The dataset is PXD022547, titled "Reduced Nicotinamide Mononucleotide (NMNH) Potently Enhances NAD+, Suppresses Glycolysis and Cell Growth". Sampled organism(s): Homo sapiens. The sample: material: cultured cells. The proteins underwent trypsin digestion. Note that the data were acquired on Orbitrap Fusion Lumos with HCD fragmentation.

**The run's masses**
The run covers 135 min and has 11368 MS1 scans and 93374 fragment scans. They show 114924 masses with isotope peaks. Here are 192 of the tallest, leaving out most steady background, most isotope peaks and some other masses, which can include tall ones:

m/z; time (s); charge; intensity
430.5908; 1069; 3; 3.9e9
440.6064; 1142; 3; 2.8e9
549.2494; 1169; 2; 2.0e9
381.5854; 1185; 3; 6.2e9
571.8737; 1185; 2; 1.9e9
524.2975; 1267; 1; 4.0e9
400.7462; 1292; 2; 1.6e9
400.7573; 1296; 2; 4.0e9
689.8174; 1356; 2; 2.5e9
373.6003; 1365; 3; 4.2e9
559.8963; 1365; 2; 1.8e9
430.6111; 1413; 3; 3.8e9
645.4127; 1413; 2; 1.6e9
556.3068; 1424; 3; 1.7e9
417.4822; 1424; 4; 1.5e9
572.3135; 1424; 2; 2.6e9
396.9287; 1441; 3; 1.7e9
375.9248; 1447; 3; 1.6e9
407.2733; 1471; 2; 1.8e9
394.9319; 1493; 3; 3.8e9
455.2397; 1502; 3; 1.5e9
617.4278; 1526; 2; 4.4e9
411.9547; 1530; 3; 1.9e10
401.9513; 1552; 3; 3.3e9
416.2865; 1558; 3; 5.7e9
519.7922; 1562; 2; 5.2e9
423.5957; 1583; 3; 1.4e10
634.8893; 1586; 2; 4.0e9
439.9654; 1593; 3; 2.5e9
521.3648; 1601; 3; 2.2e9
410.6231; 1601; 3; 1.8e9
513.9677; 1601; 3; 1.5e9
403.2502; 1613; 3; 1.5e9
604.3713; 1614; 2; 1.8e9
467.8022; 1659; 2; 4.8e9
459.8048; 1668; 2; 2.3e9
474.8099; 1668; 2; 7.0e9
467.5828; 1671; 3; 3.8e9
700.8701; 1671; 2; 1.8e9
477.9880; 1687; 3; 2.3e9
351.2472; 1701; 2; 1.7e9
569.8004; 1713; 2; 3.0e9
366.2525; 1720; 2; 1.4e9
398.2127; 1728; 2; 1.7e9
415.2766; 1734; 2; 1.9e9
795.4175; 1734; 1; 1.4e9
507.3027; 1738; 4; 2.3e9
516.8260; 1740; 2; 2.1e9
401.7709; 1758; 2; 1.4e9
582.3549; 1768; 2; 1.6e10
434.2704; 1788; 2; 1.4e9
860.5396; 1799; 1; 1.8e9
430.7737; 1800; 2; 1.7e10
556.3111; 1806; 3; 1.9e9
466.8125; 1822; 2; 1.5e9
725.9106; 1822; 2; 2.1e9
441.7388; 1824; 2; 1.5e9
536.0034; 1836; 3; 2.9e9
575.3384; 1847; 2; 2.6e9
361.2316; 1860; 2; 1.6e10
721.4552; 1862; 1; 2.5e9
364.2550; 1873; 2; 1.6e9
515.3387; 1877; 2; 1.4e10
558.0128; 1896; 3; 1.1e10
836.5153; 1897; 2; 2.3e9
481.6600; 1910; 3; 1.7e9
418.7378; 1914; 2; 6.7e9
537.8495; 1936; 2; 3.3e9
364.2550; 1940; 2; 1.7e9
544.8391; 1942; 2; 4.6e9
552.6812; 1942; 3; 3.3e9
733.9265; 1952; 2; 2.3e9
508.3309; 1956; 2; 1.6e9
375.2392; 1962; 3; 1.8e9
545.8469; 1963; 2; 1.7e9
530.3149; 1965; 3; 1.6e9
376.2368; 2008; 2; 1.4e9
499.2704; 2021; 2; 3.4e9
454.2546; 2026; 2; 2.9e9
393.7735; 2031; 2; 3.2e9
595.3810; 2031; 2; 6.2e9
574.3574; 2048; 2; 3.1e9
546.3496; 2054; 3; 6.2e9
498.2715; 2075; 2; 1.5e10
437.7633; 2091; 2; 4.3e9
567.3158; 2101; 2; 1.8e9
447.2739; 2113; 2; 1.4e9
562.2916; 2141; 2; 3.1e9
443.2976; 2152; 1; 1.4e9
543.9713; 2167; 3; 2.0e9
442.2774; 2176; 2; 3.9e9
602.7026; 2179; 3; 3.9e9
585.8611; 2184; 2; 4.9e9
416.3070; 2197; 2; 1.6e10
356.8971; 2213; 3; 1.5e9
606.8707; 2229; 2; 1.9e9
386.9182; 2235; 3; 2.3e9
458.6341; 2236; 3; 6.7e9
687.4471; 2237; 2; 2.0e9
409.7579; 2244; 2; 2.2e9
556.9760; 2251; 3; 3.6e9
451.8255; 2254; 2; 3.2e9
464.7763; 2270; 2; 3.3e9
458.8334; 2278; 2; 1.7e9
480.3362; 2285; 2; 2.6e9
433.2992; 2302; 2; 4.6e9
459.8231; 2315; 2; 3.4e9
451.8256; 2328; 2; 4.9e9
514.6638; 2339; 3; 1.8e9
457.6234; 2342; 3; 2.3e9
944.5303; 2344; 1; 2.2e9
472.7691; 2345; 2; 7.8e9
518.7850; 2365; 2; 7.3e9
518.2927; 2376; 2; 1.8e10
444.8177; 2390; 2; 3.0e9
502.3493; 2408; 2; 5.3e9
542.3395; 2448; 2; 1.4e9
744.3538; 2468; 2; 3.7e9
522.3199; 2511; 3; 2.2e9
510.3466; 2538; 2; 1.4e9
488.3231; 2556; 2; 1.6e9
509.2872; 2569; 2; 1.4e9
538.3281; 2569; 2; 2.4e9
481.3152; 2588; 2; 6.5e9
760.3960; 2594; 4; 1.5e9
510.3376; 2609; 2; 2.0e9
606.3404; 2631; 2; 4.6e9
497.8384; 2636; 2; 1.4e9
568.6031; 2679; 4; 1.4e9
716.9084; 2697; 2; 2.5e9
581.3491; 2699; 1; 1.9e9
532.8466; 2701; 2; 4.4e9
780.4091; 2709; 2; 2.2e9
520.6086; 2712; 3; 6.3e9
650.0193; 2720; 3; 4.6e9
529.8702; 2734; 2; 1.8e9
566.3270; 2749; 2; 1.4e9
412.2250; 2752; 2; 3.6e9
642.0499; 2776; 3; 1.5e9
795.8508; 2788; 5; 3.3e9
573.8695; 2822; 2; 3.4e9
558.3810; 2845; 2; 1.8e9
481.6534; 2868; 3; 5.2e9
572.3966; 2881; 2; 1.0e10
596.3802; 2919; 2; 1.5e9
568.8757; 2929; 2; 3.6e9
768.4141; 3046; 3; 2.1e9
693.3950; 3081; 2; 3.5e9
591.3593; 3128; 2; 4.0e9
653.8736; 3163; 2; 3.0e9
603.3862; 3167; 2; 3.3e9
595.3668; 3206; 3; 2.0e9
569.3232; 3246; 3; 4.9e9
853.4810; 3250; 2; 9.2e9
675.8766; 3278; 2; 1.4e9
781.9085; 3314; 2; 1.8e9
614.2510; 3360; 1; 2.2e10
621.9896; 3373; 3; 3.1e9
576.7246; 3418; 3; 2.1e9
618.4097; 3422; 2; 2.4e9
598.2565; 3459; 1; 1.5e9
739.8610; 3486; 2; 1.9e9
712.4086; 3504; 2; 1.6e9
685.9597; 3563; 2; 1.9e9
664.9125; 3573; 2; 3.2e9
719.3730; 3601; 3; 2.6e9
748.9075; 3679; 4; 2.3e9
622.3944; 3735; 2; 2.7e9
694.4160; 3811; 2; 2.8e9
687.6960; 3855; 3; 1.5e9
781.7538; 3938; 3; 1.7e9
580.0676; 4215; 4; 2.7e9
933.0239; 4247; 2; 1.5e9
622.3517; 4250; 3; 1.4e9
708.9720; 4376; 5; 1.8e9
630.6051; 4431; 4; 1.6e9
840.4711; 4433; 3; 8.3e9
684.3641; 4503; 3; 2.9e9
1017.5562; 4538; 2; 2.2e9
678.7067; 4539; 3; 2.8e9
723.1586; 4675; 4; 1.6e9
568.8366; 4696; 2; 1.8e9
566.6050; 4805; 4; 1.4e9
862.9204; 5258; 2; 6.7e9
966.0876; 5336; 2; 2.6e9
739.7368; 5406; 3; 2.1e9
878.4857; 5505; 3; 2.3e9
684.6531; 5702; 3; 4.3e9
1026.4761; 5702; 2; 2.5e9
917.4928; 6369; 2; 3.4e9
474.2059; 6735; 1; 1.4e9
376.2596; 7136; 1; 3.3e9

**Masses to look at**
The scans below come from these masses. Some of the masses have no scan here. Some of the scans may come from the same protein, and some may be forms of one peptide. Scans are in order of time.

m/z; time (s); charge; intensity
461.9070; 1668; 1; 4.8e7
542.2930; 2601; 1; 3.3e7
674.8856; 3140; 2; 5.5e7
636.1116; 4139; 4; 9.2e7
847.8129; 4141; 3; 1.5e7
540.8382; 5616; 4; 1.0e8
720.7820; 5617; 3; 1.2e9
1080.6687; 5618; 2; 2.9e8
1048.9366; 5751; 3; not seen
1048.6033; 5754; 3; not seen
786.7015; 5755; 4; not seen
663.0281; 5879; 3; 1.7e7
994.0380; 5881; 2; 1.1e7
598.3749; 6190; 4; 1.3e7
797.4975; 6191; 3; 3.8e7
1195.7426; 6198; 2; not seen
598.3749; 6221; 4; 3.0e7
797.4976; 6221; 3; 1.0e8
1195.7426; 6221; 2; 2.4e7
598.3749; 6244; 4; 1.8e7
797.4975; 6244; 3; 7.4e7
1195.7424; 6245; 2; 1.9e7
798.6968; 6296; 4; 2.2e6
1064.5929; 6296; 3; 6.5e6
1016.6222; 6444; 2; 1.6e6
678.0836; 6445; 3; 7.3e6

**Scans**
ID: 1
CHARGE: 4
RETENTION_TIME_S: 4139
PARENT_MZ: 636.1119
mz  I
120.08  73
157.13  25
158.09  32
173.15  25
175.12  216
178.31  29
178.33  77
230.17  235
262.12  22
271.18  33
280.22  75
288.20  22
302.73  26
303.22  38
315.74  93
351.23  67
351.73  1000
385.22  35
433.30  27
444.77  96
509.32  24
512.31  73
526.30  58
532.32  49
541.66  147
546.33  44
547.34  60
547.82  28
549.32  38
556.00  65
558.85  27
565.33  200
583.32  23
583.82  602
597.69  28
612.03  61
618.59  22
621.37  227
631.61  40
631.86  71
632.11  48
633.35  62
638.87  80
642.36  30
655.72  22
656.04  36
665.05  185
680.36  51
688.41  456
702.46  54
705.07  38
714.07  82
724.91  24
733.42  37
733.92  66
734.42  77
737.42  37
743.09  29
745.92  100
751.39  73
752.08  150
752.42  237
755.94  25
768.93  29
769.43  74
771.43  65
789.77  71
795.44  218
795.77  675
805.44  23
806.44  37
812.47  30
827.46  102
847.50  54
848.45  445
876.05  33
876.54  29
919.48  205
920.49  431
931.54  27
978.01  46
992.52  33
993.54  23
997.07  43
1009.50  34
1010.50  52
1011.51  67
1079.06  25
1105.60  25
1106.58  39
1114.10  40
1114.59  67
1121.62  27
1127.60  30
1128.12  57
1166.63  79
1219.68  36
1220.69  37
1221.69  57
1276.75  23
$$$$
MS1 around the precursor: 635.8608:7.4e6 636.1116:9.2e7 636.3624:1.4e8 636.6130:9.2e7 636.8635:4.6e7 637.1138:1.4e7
Peptide call: [TMT6plex]-K[TMT6plex]DWYDVK[TMT6plex]APAMFNIR (near certain, 99%)
From: Small ribosomal subunit protein eS1 (RPS3A, P61247)
Annotated peaks: 175.12 = y1 | 288.20 = y2 | 549.32 = y4 | 680.36 = y5 | 751.39 = y6 | 848.45 = y7 | 919.48 = y8 | 1276.75 = y9 | 638.87 = y9++ | 688.41 = y10++ | 745.92 = y11++ | 827.46 = y12++ | 920.49 = y13++ | 978.01 = y14++ | 702.46 = b2 | 351.73 = b2++ | 444.77 = b3++ | 526.30 = b4++ | 1166.63 = b5 | 583.82 = b5++ | 633.35 = b6++ | 541.66 = b7+++ | 847.50 = b8++ | 565.33 = b8+++ | 597.69 = b9+++ | 931.54 = b10++ | 621.37 = b10+++ | 997.07 = b11++ | 665.05 = b11+++ | 714.07 = b12+++ | 752.08 = b13+++ | 789.77 = b14+++ | 158.09 = y1-NH3 | 271.18 = y2-NH3 | 385.22 = y3-NH3 | 737.42 = y11-NH3++ | 631.61 = precursor-H2O++++ | 631.86 = precursor-NH3++++ | 262.12 = int FN | 120.08 = imm. F | 230.17 = whole tag | 632.11 = precursor-NH3++++ M+1 | 752.42 = b13+++ M+1

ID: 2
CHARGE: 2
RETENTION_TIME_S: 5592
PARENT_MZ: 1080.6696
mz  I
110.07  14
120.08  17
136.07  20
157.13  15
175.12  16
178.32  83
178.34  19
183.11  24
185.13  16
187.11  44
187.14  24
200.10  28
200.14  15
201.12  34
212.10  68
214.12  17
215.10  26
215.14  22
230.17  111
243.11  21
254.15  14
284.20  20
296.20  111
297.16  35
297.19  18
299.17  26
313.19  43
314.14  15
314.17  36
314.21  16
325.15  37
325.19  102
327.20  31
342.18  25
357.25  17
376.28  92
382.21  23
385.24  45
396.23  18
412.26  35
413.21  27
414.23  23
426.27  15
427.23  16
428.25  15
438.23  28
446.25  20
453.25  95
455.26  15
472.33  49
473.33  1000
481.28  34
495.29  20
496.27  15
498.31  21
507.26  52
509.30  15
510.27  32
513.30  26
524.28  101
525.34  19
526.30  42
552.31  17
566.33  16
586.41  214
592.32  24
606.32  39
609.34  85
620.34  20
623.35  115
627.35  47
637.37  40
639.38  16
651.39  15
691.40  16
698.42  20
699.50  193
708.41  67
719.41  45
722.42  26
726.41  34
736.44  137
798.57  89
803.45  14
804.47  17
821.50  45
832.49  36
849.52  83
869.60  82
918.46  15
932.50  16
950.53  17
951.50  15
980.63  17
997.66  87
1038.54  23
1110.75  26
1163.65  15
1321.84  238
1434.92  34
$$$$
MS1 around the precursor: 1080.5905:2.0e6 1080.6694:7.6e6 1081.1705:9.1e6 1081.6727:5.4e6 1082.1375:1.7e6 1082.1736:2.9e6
Peptide call: VTIAQGGVLPNIQAVLLPK[TMT6plex] (near certain, 99%)
From: Histone H2A type 2-A (H2AC18, Q6FI13) (or a close relative)
Annotated peaks: 376.28 = y1 | 473.33 = y2 | 586.41 = y3 | 699.50 = y4 | 798.57 = y5 | 869.60 = y6 | 997.66 = y7 | 1110.75 = y8 | 1321.84 = y10 | 1434.92 = y11 | 201.12 = b2 | 314.21 = b3 | 385.24 = b4 | 513.30 = b5 | 627.35 = b7 | 726.41 = b8 | 183.11 = b2-H2O | 296.20 = b3-H2O | 495.29 = b5-H2O | 496.27 = b5-NH3 | 552.31 = b6-H2O | 609.34 = b7-H2O | 708.41 = b8-H2O | 357.25 = a4 | 698.42 = a8 | 157.13 = int IA-CO | 185.13 = int IA | 187.14 = int TI-CO | 200.10 = int AQ | 212.10 = int PN | 214.12 = int GGV | 215.14 = int TI | 243.11 = int QGG | 284.20 = int AVL | 299.17 = int QAV | 313.19 = int IAQ | 325.19 = int LPN | 327.20 = int GGVL | 342.18 = int QGGV | 412.26 = int IQAV | 414.23 = int TIAQ | 453.25 = int PNIQ | 524.28 = int PNIQA | 623.35 = int PNIQAV | 230.17 = whole tag

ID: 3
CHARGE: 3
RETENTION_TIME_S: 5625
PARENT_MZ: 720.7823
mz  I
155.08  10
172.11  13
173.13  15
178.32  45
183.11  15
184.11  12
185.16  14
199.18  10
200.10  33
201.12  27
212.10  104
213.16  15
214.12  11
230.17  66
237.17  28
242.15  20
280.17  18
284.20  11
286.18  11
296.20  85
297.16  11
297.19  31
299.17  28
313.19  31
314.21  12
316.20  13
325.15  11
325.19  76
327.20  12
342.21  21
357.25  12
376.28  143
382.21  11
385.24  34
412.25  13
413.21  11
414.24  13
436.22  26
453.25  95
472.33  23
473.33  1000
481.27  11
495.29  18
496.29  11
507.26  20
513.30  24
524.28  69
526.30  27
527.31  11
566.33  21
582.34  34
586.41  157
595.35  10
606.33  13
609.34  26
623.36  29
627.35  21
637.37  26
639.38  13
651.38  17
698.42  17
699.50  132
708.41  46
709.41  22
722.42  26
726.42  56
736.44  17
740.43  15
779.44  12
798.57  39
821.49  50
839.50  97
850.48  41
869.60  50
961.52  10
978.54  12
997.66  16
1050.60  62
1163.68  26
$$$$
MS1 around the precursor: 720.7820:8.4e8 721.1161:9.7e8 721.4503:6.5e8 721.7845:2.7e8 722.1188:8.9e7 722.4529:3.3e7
The same neutral mass as scan 2, at another charge. Recurring here: that scan's b8, y1, y2, y3, y4, y5, y6 and y7.
Peptide call: VTIAQGGVLPNIQAVLLPK[TMT6plex] (near certain, 99%)
From: Histone H2A type 2-A (H2AC18, Q6FI13) (or a close relative)
Annotated peaks: 376.28 = y1 | 473.33 = y2 | 237.17 = y2++ | 586.41 = y3 | 699.50 = y4 | 798.57 = y5 | 869.60 = y6 | 997.66 = y7 | 201.12 = b2 | 314.21 = b3 | 385.24 = b4 | 513.30 = b5 | 627.35 = b7 | 726.42 = b8 | 839.50 = b9 | 1050.60 = b11 | 1163.68 = b12 | 183.11 = b2-H2O | 296.20 = b3-H2O | 495.29 = b5-H2O | 609.34 = b7-H2O | 708.41 = b8-H2O | 821.49 = b9-H2O | 173.13 = a2 | 357.25 = a4 | 698.42 = a8 | 172.11 = int AQ-CO | 184.11 = int PN-CO | 185.16 = int VL-CO | 200.10 = int AQ | 212.10 = int PN | 213.16 = int VL | 214.12 = int GGV | 242.15 = int IQ | 284.20 = int AVL | 286.18 = int TIA | 299.17 = int QAV | 313.19 = int IAQ | 325.19 = int LPN | 327.20 = int GGVL | 412.25 = int IQAV | 414.24 = int TIAQ | 453.25 = int PNIQ | 524.28 = int PNIQA | 230.17 = whole tag

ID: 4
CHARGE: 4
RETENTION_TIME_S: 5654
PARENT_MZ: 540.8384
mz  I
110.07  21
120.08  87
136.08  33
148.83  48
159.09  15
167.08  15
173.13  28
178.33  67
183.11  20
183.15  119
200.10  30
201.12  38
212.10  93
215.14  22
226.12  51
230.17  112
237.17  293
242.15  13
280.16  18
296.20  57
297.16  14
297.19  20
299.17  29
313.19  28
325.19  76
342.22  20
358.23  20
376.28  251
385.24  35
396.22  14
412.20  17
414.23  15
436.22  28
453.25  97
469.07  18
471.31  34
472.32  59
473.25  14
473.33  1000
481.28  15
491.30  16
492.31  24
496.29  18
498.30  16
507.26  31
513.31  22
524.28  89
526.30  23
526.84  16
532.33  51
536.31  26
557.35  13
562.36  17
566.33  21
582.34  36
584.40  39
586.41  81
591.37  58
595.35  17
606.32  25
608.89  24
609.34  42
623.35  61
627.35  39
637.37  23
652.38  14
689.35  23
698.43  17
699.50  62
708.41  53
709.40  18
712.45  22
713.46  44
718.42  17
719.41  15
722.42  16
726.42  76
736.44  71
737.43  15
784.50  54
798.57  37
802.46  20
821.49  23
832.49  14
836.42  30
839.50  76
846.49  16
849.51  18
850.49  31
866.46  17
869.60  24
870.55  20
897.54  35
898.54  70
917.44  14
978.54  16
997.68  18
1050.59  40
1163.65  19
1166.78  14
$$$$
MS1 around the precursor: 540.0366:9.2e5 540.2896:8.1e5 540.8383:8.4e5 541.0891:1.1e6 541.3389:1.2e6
Same neutral mass as scan 2, in a different charge state. The peaks in common include scan 2's b7, b8, y1, y2, y3, y4, y5 and y6.
Peptide call: VTIAQGGVLPNIQAVLLPK[TMT6plex] (near certain, 99%)
From: Histone H2A type 2-A (H2AC18, Q6FI13) (or a close relative)
Annotated peaks: 376.28 = y1 | 473.33 = y2 | 237.17 = y2++ | 586.41 = y3 | 699.50 = y4 | 798.57 = y5 | 869.60 = y6 | 201.12 = b2 | 385.24 = b4 | 513.31 = b5 | 627.35 = b7 | 726.42 = b8 | 839.50 = b9 | 1050.59 = b11 | 183.11 = b2-H2O | 296.20 = b3-H2O | 609.34 = b7-H2O | 708.41 = b8-H2O | 709.40 = b8-NH3 | 821.49 = b9-H2O | 173.13 = a2 | 200.10 = int AQ | 212.10 = int PN | 215.14 = int TI | 242.15 = int IQ | 299.17 = int QAV | 313.19 = int IAQ | 325.19 = int LPN | 453.25 = int PNIQ | 524.28 = int PNIQA | 623.35 = int PNIQAV | 230.17 = whole tag

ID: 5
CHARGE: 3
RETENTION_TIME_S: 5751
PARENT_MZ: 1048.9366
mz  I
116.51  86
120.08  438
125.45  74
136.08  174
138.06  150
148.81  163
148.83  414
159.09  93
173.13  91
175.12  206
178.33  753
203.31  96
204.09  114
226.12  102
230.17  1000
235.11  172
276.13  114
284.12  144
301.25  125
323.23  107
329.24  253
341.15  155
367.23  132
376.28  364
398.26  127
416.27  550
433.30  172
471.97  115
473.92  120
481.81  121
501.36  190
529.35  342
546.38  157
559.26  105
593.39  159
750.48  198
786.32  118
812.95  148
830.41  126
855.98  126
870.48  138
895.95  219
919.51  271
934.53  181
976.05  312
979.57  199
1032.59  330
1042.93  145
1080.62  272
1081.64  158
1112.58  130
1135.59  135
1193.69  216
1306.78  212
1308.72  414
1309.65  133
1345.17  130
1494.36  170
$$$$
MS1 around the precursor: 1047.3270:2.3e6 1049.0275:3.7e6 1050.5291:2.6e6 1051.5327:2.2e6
Peptide call: [TMT6plex]-VSIPEYYEGK[TMT6plex]NVLLTGATGFLGK[TMT6plex] at M+1 (near certain, 99%)
From: Fatty acyl-CoA reductase 1 (FAR1, Q8WVX9)
Annotated peaks: 376.28 = y1 | 433.30 = y2 | 546.38 = y3 | 750.48 = y5 | 979.57 = y8 | 1080.62 = y9 | 1193.69 = y10 | 1306.78 = y11 | 329.24 = b1 | 416.27 = b2 | 529.35 = b3 | 812.95 = b10++ | 919.51 = b12++ | 976.05 = b13++ | 1032.59 = b14++ | 367.23 = y5-NH3++ | 398.26 = b2-H2O | 301.25 = a1 | 501.36 = a3 | 1042.93 = precursor-NH3+++ | 120.08 = imm. F | 136.08 = imm. Y | 230.17 = whole tag

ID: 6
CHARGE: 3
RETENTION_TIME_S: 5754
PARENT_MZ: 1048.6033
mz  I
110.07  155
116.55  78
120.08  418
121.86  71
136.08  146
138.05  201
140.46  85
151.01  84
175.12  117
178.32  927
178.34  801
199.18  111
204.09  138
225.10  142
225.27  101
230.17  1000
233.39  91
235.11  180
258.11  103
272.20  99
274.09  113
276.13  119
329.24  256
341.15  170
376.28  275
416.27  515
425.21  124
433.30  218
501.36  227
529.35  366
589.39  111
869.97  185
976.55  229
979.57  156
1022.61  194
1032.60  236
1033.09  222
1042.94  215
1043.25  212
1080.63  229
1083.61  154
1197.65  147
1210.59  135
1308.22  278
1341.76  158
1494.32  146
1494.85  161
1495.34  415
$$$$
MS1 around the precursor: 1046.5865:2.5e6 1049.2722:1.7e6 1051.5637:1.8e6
Peptide call: [TMT6plex]-VSIPEYYEGK[TMT6plex]NVLLTGATGFLGK[TMT6plex] (very likely, 90%)
From: Fatty acyl-CoA reductase 1 (FAR1, Q8WVX9)
Annotated peaks: 376.28 = y1 | 433.30 = y2 | 979.57 = y8 | 1080.63 = y9 | 1308.22 = y20++ | 329.24 = b1 | 416.27 = b2 | 529.35 = b3 | 869.97 = b11++ | 1032.60 = b14++ | 1197.65 = b18++ | 501.36 = a3 | 1042.94 = precursor-NH3+++ | 120.08 = imm. F | 136.08 = imm. Y | 230.17 = whole tag

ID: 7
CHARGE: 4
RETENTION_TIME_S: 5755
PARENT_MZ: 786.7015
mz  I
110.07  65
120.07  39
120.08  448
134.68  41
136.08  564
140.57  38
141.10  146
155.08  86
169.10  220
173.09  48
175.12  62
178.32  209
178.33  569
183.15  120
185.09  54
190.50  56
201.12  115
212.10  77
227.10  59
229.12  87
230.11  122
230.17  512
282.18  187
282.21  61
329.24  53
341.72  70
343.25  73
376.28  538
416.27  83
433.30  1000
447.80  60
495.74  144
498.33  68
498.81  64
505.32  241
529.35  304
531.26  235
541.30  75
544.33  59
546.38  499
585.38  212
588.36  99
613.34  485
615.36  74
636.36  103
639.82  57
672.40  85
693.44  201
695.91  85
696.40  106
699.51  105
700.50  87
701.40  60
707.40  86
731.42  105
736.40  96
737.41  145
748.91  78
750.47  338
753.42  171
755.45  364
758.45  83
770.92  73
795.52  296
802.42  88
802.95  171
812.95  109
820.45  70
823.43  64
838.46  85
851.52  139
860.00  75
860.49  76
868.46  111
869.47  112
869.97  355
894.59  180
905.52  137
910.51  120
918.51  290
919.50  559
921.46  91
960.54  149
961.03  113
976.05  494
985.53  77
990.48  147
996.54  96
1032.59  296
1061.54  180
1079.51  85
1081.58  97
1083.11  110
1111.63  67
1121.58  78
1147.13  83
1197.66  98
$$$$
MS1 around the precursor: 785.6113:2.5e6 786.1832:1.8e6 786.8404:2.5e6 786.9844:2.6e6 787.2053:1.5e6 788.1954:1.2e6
The same neutral mass as scan 6, in a different charge state and at about the same time. Shared peaks include that scan's b1, b2, b3, b11++, b14++, b18++, y1 and y2.
Peptide call: [TMT6plex]-VSIPEYYEGK[TMT6plex]NVLLTGATGFLGK[TMT6plex] (near certain, 99%)
From: Fatty acyl-CoA reductase 1 (FAR1, Q8WVX9)
Annotated peaks: 376.28 = y1 | 433.30 = y2 | 546.38 = y3 | 693.44 = y4 | 750.47 = y5 | 851.52 = y6 | 329.24 = b1 | 416.27 = b2 | 529.35 = b3 | 755.45 = b5 | 918.51 = b6 | 1081.58 = b7 | 812.95 = b10++ | 869.97 = b11++ | 919.50 = b12++ | 976.05 = b13++ | 1032.59 = b14++ | 1083.11 = b15++ | 1111.63 = b16++ | 1147.13 = b17++ | 1197.66 = b18++ | 905.52 = y7-NH3 | 588.36 = y10-H2O++ | 910.51 = b12-H2O++ | 155.08 = int AT-H2O | 173.09 = int AT | 201.12 = int SI | 212.10 = int TGA-H2O | 227.10 = int PE | 230.11 = int TGA | 120.08 = imm. F | 136.08 = imm. Y | 230.17 = whole tag

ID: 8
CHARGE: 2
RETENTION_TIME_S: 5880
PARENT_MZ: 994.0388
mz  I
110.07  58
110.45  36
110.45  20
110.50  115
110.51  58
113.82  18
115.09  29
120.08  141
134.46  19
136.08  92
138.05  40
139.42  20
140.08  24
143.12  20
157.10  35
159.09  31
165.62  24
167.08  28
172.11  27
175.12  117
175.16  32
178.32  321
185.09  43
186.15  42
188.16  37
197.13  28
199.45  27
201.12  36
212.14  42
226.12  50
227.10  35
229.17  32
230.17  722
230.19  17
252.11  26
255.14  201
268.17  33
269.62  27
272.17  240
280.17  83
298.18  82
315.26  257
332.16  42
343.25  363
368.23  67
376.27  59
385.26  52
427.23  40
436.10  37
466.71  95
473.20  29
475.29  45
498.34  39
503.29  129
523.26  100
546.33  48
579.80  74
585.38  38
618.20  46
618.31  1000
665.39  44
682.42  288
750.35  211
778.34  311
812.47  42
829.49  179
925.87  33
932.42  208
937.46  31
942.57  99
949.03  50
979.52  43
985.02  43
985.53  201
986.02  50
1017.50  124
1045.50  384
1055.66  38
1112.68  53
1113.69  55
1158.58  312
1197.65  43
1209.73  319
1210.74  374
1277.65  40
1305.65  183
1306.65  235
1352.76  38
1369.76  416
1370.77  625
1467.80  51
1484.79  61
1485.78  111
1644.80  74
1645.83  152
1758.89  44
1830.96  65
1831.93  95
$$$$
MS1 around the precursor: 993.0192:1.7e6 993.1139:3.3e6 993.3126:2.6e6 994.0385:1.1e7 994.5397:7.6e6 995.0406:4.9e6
Peptide call: [TMT6plex]-LC[Carbamidomethyl]DC[Carbamidomethyl]PGLIFPSLLPR (near certain, 99%)
From: Guanine nucleotide-binding protein-like 1 (GNL1, P36915)
Annotated peaks: 175.12 = y1 | 272.17 = y2 | 385.26 = y3 | 498.34 = y4 | 585.38 = y5 | 682.42 = y6 | 829.49 = y7 | 942.57 = y8 | 1055.66 = y9 | 1112.68 = y10 | 1209.73 = y11 | 1369.76 = y12 | 1484.79 = y13 | 343.25 = b1 | 503.29 = b2 | 618.31 = b3 | 778.34 = b4 | 932.42 = b6 | 1045.50 = b7 | 1158.58 = b8 | 1305.65 = b9 | 255.14 = y2-NH3 | 368.23 = y3-NH3 | 665.39 = y6-NH3 | 812.47 = y7-NH3 | 315.26 = a1 | 475.29 = a2 | 750.35 = a4 | 1017.50 = a7 | 1277.65 = a9 | 985.53 = precursor-NH3++ | 157.10 = int PS-CO | 167.08 = int PS-H2O | 185.09 = int PS | 201.12 = int SL | 268.17 = int PGL | 280.17 = int PSL-H2O | 298.18 = int PSL | 332.16 = int FPS | 436.10 = int C[Carbamidomethyl]DC[Carbamidomethyl] | 120.08 = imm. F | 230.17 = whole tag | 1113.69 = y10 M+1 | 1210.74 = y11 M+1 | 1306.65 = b9 M+1 | 1370.77 = y12 M+1

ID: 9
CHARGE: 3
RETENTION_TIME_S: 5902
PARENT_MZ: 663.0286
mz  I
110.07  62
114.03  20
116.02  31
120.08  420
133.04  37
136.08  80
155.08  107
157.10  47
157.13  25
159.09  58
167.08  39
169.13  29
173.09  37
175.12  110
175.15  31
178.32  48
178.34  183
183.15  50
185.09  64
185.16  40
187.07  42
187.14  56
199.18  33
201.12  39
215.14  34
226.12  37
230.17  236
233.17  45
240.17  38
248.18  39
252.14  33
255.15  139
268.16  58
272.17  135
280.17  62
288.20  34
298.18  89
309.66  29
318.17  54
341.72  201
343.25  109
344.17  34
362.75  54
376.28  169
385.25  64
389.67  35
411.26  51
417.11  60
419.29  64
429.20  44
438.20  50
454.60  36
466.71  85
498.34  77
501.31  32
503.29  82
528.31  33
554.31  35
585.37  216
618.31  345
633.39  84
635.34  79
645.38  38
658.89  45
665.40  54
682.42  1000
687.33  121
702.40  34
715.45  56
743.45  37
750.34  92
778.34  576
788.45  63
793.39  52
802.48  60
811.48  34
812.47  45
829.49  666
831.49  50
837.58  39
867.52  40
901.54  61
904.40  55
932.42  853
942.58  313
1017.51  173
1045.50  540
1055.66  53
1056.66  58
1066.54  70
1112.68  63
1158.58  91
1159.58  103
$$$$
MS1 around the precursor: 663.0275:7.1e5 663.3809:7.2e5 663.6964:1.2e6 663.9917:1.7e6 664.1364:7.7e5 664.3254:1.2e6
The same neutral mass as scan 8, at another charge and at about the same time. Shared peaks include that scan's y3, y4, y5, y6, y7, y8, y9 and y10.
Peptide call: [TMT6plex]-LC[Carbamidomethyl]DC[Carbamidomethyl]PGLIFPSLLPR (near certain, 99%)
From: Guanine nucleotide-binding protein-like 1 (GNL1, P36915)
Annotated peaks: 175.12 = y1 | 272.17 = y2 | 385.25 = y3 | 498.34 = y4 | 585.37 = y5 | 682.42 = y6 | 341.72 = y6++ | 829.49 = y7 | 942.58 = y8 | 1055.66 = y9 | 1112.68 = y10 | 343.25 = b1 | 503.29 = b2 | 618.31 = b3 | 778.34 = b4 | 932.42 = b6 | 1045.50 = b7 | 1158.58 = b8 | 255.15 = y2-NH3 | 665.40 = y6-NH3 | 811.48 = y7-H2O | 812.47 = y7-NH3 | 750.34 = a4 | 1017.51 = a7 | 155.08 = int PG | 157.10 = int PS-CO | 167.08 = int PS-H2O | 185.09 = int PS | 201.12 = int SL | 268.16 = int PGL | 280.17 = int PSL-H2O | 298.18 = int PSL | 411.26 = int PSLL | 120.08 = imm. F | 133.04 = imm. C(cam) | 230.17 = whole tag | 1056.66 = y9 M+1 | 1159.58 = b8 M+1

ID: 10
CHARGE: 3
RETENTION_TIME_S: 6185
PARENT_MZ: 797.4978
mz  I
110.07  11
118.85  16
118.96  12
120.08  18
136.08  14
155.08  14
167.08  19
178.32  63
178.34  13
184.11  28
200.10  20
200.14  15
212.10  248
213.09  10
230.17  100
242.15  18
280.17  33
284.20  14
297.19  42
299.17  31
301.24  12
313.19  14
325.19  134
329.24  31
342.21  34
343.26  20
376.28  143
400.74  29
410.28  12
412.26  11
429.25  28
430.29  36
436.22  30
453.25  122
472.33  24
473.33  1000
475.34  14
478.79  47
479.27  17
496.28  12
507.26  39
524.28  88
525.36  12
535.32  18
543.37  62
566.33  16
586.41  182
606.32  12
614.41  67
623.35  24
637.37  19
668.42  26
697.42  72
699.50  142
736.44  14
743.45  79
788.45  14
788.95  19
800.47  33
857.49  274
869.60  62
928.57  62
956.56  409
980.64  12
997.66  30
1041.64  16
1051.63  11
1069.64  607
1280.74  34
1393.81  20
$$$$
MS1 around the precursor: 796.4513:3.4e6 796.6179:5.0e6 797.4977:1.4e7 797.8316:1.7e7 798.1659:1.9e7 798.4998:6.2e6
Relative to scan 3, the neutral mass is about 230.15 Da heavier. Recurring here: that scan's y1, y2, y3, y4, y6 and y7. Moved by the same mass: scan 3's b5 to 743.45, b7 to 857.49, b8 to 956.56, b9 to 1069.64, b11 to 1280.74.
Peptide call: [TMT6plex]-VTIAQ[Deamidated]GGVLPNIQAVLLPK[TMT6plex] (near certain, 99%)
From: Histone H2A type 2-A (H2AC18, Q6FI13) (or a close relative)
Annotated peaks: 376.28 = y1 | 473.33 = y2 | 586.41 = y3 | 699.50 = y4 | 869.60 = y6 | 997.66 = y7 | 329.24 = b1 | 430.29 = b2 | 543.37 = b3 | 614.41 = b4 | 743.45 = b5 | 800.47 = b6 | 857.49 = b7 | 956.56 = b8 | 1069.64 = b9 | 1280.74 = b11 | 980.64 = y7-NH3 | 525.36 = b3-H2O | 1051.63 = b9-H2O | 301.24 = a1 | 928.57 = a8 | 184.11 = int PN-CO | 200.10 = int QA | 212.10 = int PN | 242.15 = int IQ | 284.20 = int AVL | 299.17 = int QAV | 313.19 = int IQA | 325.19 = int LPN | 412.26 = int IQAV | 453.25 = int PNIQ | 524.28 = int PNIQA | 623.35 = int PNIQAV | 230.17 = whole tag

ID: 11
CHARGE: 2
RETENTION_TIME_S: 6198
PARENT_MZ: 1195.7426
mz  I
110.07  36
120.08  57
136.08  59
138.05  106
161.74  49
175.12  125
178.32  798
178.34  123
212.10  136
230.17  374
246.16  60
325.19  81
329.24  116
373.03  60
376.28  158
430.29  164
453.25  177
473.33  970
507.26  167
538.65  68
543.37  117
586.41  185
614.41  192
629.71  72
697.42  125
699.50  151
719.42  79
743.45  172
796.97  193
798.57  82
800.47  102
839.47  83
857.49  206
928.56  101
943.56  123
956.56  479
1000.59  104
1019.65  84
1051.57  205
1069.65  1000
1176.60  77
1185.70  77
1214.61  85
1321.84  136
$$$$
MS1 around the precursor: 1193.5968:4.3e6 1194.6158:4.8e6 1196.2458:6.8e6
The same neutral mass as scan 10, in a different charge state and at about the same time. The peaks in common include that scan's b6, b7, b8, b9, y1, y2, y3 and y4.
Peptide call: [TMT6plex]-VTIAQ[Deamidated]GGVLPNIQAVLLPK[TMT6plex] (near certain, 99%)
From: Histone H2A type 2-A (H2AC18, Q6FI13) (or a close relative)
Annotated peaks: 376.28 = y1 | 473.33 = y2 | 586.41 = y3 | 699.50 = y4 | 798.57 = y5 | 1321.84 = y10 | 329.24 = b1 | 430.29 = b2 | 543.37 = b3 | 614.41 = b4 | 743.45 = b5 | 800.47 = b6 | 857.49 = b7 | 956.56 = b8 | 1069.65 = b9 | 212.10 = int PN | 325.19 = int LPN | 453.25 = int PNIQ | 230.17 = whole tag

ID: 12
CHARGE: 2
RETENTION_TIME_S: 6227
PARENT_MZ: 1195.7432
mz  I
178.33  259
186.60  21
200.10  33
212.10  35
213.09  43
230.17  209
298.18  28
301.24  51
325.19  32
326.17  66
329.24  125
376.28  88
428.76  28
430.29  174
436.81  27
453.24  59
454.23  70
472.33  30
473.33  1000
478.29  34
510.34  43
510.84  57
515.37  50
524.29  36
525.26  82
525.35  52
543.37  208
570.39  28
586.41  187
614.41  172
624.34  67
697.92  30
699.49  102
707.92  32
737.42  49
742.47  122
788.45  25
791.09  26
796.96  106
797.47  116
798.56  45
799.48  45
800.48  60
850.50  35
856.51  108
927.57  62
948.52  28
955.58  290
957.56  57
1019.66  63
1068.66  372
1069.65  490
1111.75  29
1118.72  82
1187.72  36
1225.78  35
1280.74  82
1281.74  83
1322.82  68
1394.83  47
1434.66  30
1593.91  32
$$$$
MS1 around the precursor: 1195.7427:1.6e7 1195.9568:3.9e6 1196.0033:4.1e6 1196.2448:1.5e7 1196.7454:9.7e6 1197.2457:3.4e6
Same neutral mass as scan 10, in a different charge state. A modification may sit on another residue here, which would move the fragments between the two sites. Recurring here: that scan's b2, b3, b4, b11, y1, y2, y3 and y4.
Peptide call: [TMT6plex]-VTIAQGGVLPN[Deamidated]IQAVLLPK[TMT6plex] (near certain, 98%)
From: Histone H2A type 2-A (H2AC18, Q6FI13) (or a close relative)
Annotated peaks: 376.28 = y1 | 473.33 = y2 | 586.41 = y3 | 699.49 = y4 | 798.56 = y5 | 1225.78 = y9 | 1322.82 = y10 | 329.24 = b1 | 430.29 = b2 | 543.37 = b3 | 614.41 = b4 | 742.47 = b5 | 799.48 = b6 | 856.51 = b7 | 955.58 = b8 | 1068.66 = b9 | 1280.74 = b11 | 301.24 = a1 | 515.37 = a3 | 200.10 = int AQ | 213.09 = int PN[Deamidated] | 326.17 = int LPN[Deamidated] | 454.23 = int PN[Deamidated]IQ | 525.26 = int PN[Deamidated]IQA | 624.34 = int PN[Deamidated]IQAV | 230.17 = whole tag | 1281.74 = b11 M+1

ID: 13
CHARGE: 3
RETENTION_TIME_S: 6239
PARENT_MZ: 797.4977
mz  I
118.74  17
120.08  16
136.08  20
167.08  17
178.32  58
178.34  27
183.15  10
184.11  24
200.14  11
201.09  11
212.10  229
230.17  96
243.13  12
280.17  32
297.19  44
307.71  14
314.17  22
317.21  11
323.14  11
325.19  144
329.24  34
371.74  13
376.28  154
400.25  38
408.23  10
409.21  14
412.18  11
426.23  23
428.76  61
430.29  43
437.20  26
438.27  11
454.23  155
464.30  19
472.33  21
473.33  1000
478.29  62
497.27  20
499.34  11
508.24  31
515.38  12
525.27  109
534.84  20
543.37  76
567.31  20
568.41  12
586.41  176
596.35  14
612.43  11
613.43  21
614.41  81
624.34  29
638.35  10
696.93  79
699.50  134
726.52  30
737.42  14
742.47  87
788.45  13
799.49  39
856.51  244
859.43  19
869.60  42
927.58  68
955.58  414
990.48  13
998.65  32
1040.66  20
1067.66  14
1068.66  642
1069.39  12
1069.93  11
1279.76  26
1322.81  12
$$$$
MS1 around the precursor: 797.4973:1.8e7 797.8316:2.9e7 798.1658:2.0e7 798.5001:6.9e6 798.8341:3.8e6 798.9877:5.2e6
Same precursor as scan 10. A modification may sit on another residue here, which would move the fragments between the two sites. Shared peaks include scan 10's b2, b3, b4, y1, y2, y3, y4 and y6.
Peptide call: [TMT6plex]-VTIAQGGVLPNIQ[Deamidated]AVLLPK[TMT6plex] (near certain, 99%)
From: Histone H2A type 2-A (H2AC18, Q6FI13) (or a close relative)
Annotated peaks: 376.28 = y1 | 473.33 = y2 | 586.41 = y3 | 699.50 = y4 | 869.60 = y6 | 998.65 = y7 | 329.24 = b1 | 430.29 = b2 | 543.37 = b3 | 614.41 = b4 | 742.47 = b5 | 799.49 = b6 | 856.51 = b7 | 955.58 = b8 | 1068.66 = b9 | 1279.76 = b11 | 568.41 = y3-H2O | 515.38 = a3 | 927.58 = a8 | 184.11 = int PN-CO | 201.09 = int Q[Deamidated]A | 212.10 = int PN | 243.13 = int IQ[Deamidated] | 314.17 = int IQ[Deamidated]A | 325.19 = int LPN | 438.27 = int LPNI | 454.23 = int PNIQ[Deamidated] | 525.27 = int PNIQ[Deamidated]A | 624.34 = int PNIQ[Deamidated]AV | 230.17 = whole tag

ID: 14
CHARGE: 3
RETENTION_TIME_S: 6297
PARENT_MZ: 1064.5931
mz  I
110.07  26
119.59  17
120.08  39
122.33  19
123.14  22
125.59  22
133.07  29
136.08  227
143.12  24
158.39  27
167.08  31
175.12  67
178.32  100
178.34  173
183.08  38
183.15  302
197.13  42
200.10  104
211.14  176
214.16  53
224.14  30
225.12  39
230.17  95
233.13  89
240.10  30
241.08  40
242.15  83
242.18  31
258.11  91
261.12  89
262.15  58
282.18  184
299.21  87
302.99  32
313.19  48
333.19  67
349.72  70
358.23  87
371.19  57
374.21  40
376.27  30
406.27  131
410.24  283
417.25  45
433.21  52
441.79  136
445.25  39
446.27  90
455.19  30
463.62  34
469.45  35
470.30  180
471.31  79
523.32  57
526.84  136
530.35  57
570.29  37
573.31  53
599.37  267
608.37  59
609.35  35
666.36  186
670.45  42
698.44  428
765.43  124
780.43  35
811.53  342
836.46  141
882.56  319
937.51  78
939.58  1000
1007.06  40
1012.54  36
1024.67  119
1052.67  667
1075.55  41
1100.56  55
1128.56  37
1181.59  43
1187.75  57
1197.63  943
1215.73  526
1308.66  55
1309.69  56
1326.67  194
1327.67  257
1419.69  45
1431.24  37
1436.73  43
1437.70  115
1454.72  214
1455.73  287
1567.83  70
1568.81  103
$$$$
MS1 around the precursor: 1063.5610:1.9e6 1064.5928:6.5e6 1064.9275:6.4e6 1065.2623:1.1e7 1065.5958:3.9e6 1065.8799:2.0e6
Peptide call: [TMT6plex]-QLQVLAGIYPIAQIQEPYTAVGYLASR (near certain, 99%)
From: Guanine nucleotide-binding protein-like 1 (GNL1, P36915)
Annotated peaks: 175.12 = y1 | 262.15 = y2 | 333.19 = y3 | 446.27 = y4 | 666.36 = y6 | 765.43 = y7 | 836.46 = y8 | 937.51 = y9 | 1100.56 = y10 | 1197.63 = y11 | 1326.67 = y12 | 1454.72 = y13 | 1567.83 = y14 | 358.23 = b1 | 471.31 = b2 | 599.37 = b3 | 698.44 = b4 | 811.53 = b5 | 882.56 = b6 | 939.58 = b7 | 1052.67 = b8 | 1215.73 = b9 | 374.21 = y7-H2O++ | 1308.66 = y12-H2O | 1436.73 = y13-H2O | 1437.70 = y13-NH3 | 670.45 = a4 | 1024.67 = a8 | 183.15 = int PI-CO | 200.10 = int AQ | 211.14 = int PI | 214.16 = int LQ-CO | 233.13 = int YP-CO | 240.10 = int QE-H2O | 242.15 = int LQ | 258.11 = int QE | 261.12 = int YP | 282.18 = int PIA | 313.19 = int IAQ | 371.19 = int IQE | 410.24 = int PIAQ | 433.21 = int PYTA | 445.25 = int YPIA | 523.32 = int PIAQI | 136.08 = imm. Y | 230.17 = whole tag | 1327.67 = y12 M+1 | 1455.73 = y13 M+1

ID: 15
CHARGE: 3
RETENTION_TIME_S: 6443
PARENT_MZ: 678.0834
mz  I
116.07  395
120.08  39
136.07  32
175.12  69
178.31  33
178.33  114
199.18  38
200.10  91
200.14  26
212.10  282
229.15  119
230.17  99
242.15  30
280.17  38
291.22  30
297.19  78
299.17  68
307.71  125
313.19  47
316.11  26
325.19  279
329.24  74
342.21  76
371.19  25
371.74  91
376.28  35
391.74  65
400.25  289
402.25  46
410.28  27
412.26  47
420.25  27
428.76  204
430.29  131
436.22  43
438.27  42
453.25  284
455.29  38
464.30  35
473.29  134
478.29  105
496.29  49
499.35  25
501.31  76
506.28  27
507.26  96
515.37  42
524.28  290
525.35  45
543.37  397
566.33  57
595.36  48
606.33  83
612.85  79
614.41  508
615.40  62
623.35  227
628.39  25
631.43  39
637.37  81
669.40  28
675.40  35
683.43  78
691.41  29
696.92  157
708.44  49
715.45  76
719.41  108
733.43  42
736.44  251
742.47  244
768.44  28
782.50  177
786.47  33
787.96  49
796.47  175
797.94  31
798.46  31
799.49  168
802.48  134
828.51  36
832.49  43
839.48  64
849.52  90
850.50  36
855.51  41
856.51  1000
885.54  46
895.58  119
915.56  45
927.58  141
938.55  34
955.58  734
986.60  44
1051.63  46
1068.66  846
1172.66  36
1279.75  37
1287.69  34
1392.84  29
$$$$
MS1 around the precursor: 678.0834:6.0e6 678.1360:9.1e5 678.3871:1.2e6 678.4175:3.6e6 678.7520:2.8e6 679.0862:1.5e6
Against scan 11, this peptide measures about 358.24 Da lighter. Shared peaks include scan 11's b1, b2, b3 and b4.
Peptide call: [TMT6plex]-VTIAQGGVLPNIQAVLLP (near certain, 99%)
From: Histone H2A type 2-A (H2AC18, Q6FI13) (or a close relative)
Annotated peaks: 116.07 = y1 | 229.15 = y2 | 329.24 = b1 | 430.29 = b2 | 543.37 = b3 | 614.41 = b4 | 742.47 = b5 | 799.49 = b6 | 856.51 = b7 | 955.58 = b8 | 1068.66 = b9 | 1279.75 = b11 | 1392.84 = b12 | 850.50 = y8-NH3 | 525.35 = b3-H2O | 839.48 = b7-NH3 | 938.55 = b8-NH3 | 1051.63 = b9-NH3 | 515.37 = a3 | 828.51 = a7 | 927.58 = a8 | 200.10 = int AQ | 212.10 = int PN | 242.15 = int IQ | 299.17 = int QAV | 313.19 = int IAQ | 325.19 = int LPN | 438.27 = int LPNI | 453.25 = int PNIQ | 524.28 = int PNIQA | 623.35 = int PNIQAV | 230.17 = whole tag

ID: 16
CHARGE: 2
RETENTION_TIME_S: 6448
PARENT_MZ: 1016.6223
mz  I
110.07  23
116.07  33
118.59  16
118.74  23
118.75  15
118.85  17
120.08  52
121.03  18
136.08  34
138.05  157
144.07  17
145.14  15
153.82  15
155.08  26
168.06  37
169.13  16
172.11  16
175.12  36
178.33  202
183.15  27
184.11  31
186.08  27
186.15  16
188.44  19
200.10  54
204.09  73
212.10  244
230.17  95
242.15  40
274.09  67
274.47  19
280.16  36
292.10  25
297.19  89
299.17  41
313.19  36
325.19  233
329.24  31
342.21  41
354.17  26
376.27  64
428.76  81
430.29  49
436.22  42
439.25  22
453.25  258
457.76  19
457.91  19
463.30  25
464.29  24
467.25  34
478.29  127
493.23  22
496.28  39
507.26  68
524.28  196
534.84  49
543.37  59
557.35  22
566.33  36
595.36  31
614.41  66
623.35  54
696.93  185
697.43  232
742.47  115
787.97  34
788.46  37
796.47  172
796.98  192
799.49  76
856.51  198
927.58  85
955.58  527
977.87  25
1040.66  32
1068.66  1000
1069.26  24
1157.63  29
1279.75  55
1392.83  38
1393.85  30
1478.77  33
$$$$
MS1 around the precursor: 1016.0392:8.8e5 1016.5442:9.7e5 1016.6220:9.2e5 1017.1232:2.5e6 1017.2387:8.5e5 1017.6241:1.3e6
The same neutral mass as scan 15, at another charge and at about the same time. Shared peaks include that scan's b4, b5, b6, b7, b8, b9, b11 and y1.
Peptide call: [TMT6plex]-VTIAQGGVLPNIQAVLLP (near certain, 99%)
From: Histone H2A type 2-A (H2AC18, Q6FI13) (or a close relative)
Annotated peaks: 116.07 = y1 | 329.24 = b1 | 430.29 = b2 | 543.37 = b3 | 614.41 = b4 | 742.47 = b5 | 799.49 = b6 | 856.51 = b7 | 955.58 = b8 | 1068.66 = b9 | 1279.75 = b11 | 927.58 = a8 | 1040.66 = a9 | 299.17 = int QAV | 313.19 = int IAQ | 325.19 = int LPN | 453.25 = int PNIQ | 524.28 = int PNIQA | 623.35 = int PNIQAV | 230.17 = whole tag

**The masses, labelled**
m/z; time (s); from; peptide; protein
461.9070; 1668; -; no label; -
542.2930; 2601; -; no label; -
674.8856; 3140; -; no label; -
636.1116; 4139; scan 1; [TMT6plex]-K[TMT6plex]DWYDVK[TMT6plex]APAMFNIR; RPS3A
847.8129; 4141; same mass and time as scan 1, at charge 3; [TMT6plex]-K[TMT6plex]DWYDVK[TMT6plex]APAMFNIR; RPS3A
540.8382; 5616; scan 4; VTIAQGGVLPNIQAVLLPK[TMT6plex]; H2AC18 (or a close relative)
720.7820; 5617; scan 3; VTIAQGGVLPNIQAVLLPK[TMT6plex]; H2AC18 (or a close relative)
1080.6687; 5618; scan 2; VTIAQGGVLPNIQAVLLPK[TMT6plex]; H2AC18 (or a close relative)
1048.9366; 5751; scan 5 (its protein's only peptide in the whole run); [TMT6plex]-VSIPEYYEGK[TMT6plex]NVLLTGATGFLGK[TMT6plex] at M+1; FAR1 (rests on one peptide)
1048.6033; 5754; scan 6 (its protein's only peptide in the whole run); [TMT6plex]-VSIPEYYEGK[TMT6plex]NVLLTGATGFLGK[TMT6plex]; FAR1 (rests on one peptide)
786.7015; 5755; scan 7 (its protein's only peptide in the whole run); [TMT6plex]-VSIPEYYEGK[TMT6plex]NVLLTGATGFLGK[TMT6plex]; FAR1 (rests on one peptide)
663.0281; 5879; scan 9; [TMT6plex]-LC[Carbamidomethyl]DC[Carbamidomethyl]PGLIFPSLLPR; GNL1
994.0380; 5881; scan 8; [TMT6plex]-LC[Carbamidomethyl]DC[Carbamidomethyl]PGLIFPSLLPR; GNL1
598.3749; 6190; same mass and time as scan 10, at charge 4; [TMT6plex]-VTIAQ[Deamidated]GGVLPNIQAVLLPK[TMT6plex]; H2AC18 (or a close relative)
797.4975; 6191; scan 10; [TMT6plex]-VTIAQ[Deamidated]GGVLPNIQAVLLPK[TMT6plex]; H2AC18 (or a close relative)
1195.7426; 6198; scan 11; [TMT6plex]-VTIAQ[Deamidated]GGVLPNIQAVLLPK[TMT6plex]; H2AC18 (or a close relative)
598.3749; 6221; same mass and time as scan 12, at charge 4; [TMT6plex]-VTIAQGGVLPN[Deamidated]IQAVLLPK[TMT6plex]; H2AC18 (or a close relative)
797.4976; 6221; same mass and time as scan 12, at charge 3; [TMT6plex]-VTIAQGGVLPN[Deamidated]IQAVLLPK[TMT6plex]; H2AC18 (or a close relative)
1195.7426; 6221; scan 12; [TMT6plex]-VTIAQGGVLPN[Deamidated]IQAVLLPK[TMT6plex]; H2AC18 (or a close relative)
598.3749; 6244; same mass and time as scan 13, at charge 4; [TMT6plex]-VTIAQGGVLPNIQ[Deamidated]AVLLPK[TMT6plex]; H2AC18 (or a close relative)
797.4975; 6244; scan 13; [TMT6plex]-VTIAQGGVLPNIQ[Deamidated]AVLLPK[TMT6plex]; H2AC18 (or a close relative)
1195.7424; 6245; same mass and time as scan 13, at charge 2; [TMT6plex]-VTIAQGGVLPNIQ[Deamidated]AVLLPK[TMT6plex]; H2AC18 (or a close relative)
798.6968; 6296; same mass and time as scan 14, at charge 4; [TMT6plex]-QLQVLAGIYPIAQIQEPYTAVGYLASR; GNL1
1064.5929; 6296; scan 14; [TMT6plex]-QLQVLAGIYPIAQIQEPYTAVGYLASR; GNL1
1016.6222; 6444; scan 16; [TMT6plex]-VTIAQGGVLPNIQAVLLP; H2AC18 (or a close relative)
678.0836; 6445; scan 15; [TMT6plex]-VTIAQGGVLPNIQAVLLP; H2AC18 (or a close relative)

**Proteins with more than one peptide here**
- Scans 2, 3, 4, 10, 11, 12, 13, 15 and 16: 2 peptides of Histone H2A type 2-A (H2AC18, Q6FI13). These scans cover residues 101-119 of its 130 residues. Each could also come from a close relative.
- Scans 8, 9 and 14: 2 peptides of Guanine nucleotide-binding protein-like 1 (GNL1, P36915). These scans cover residues 409-450 of its 607 residues.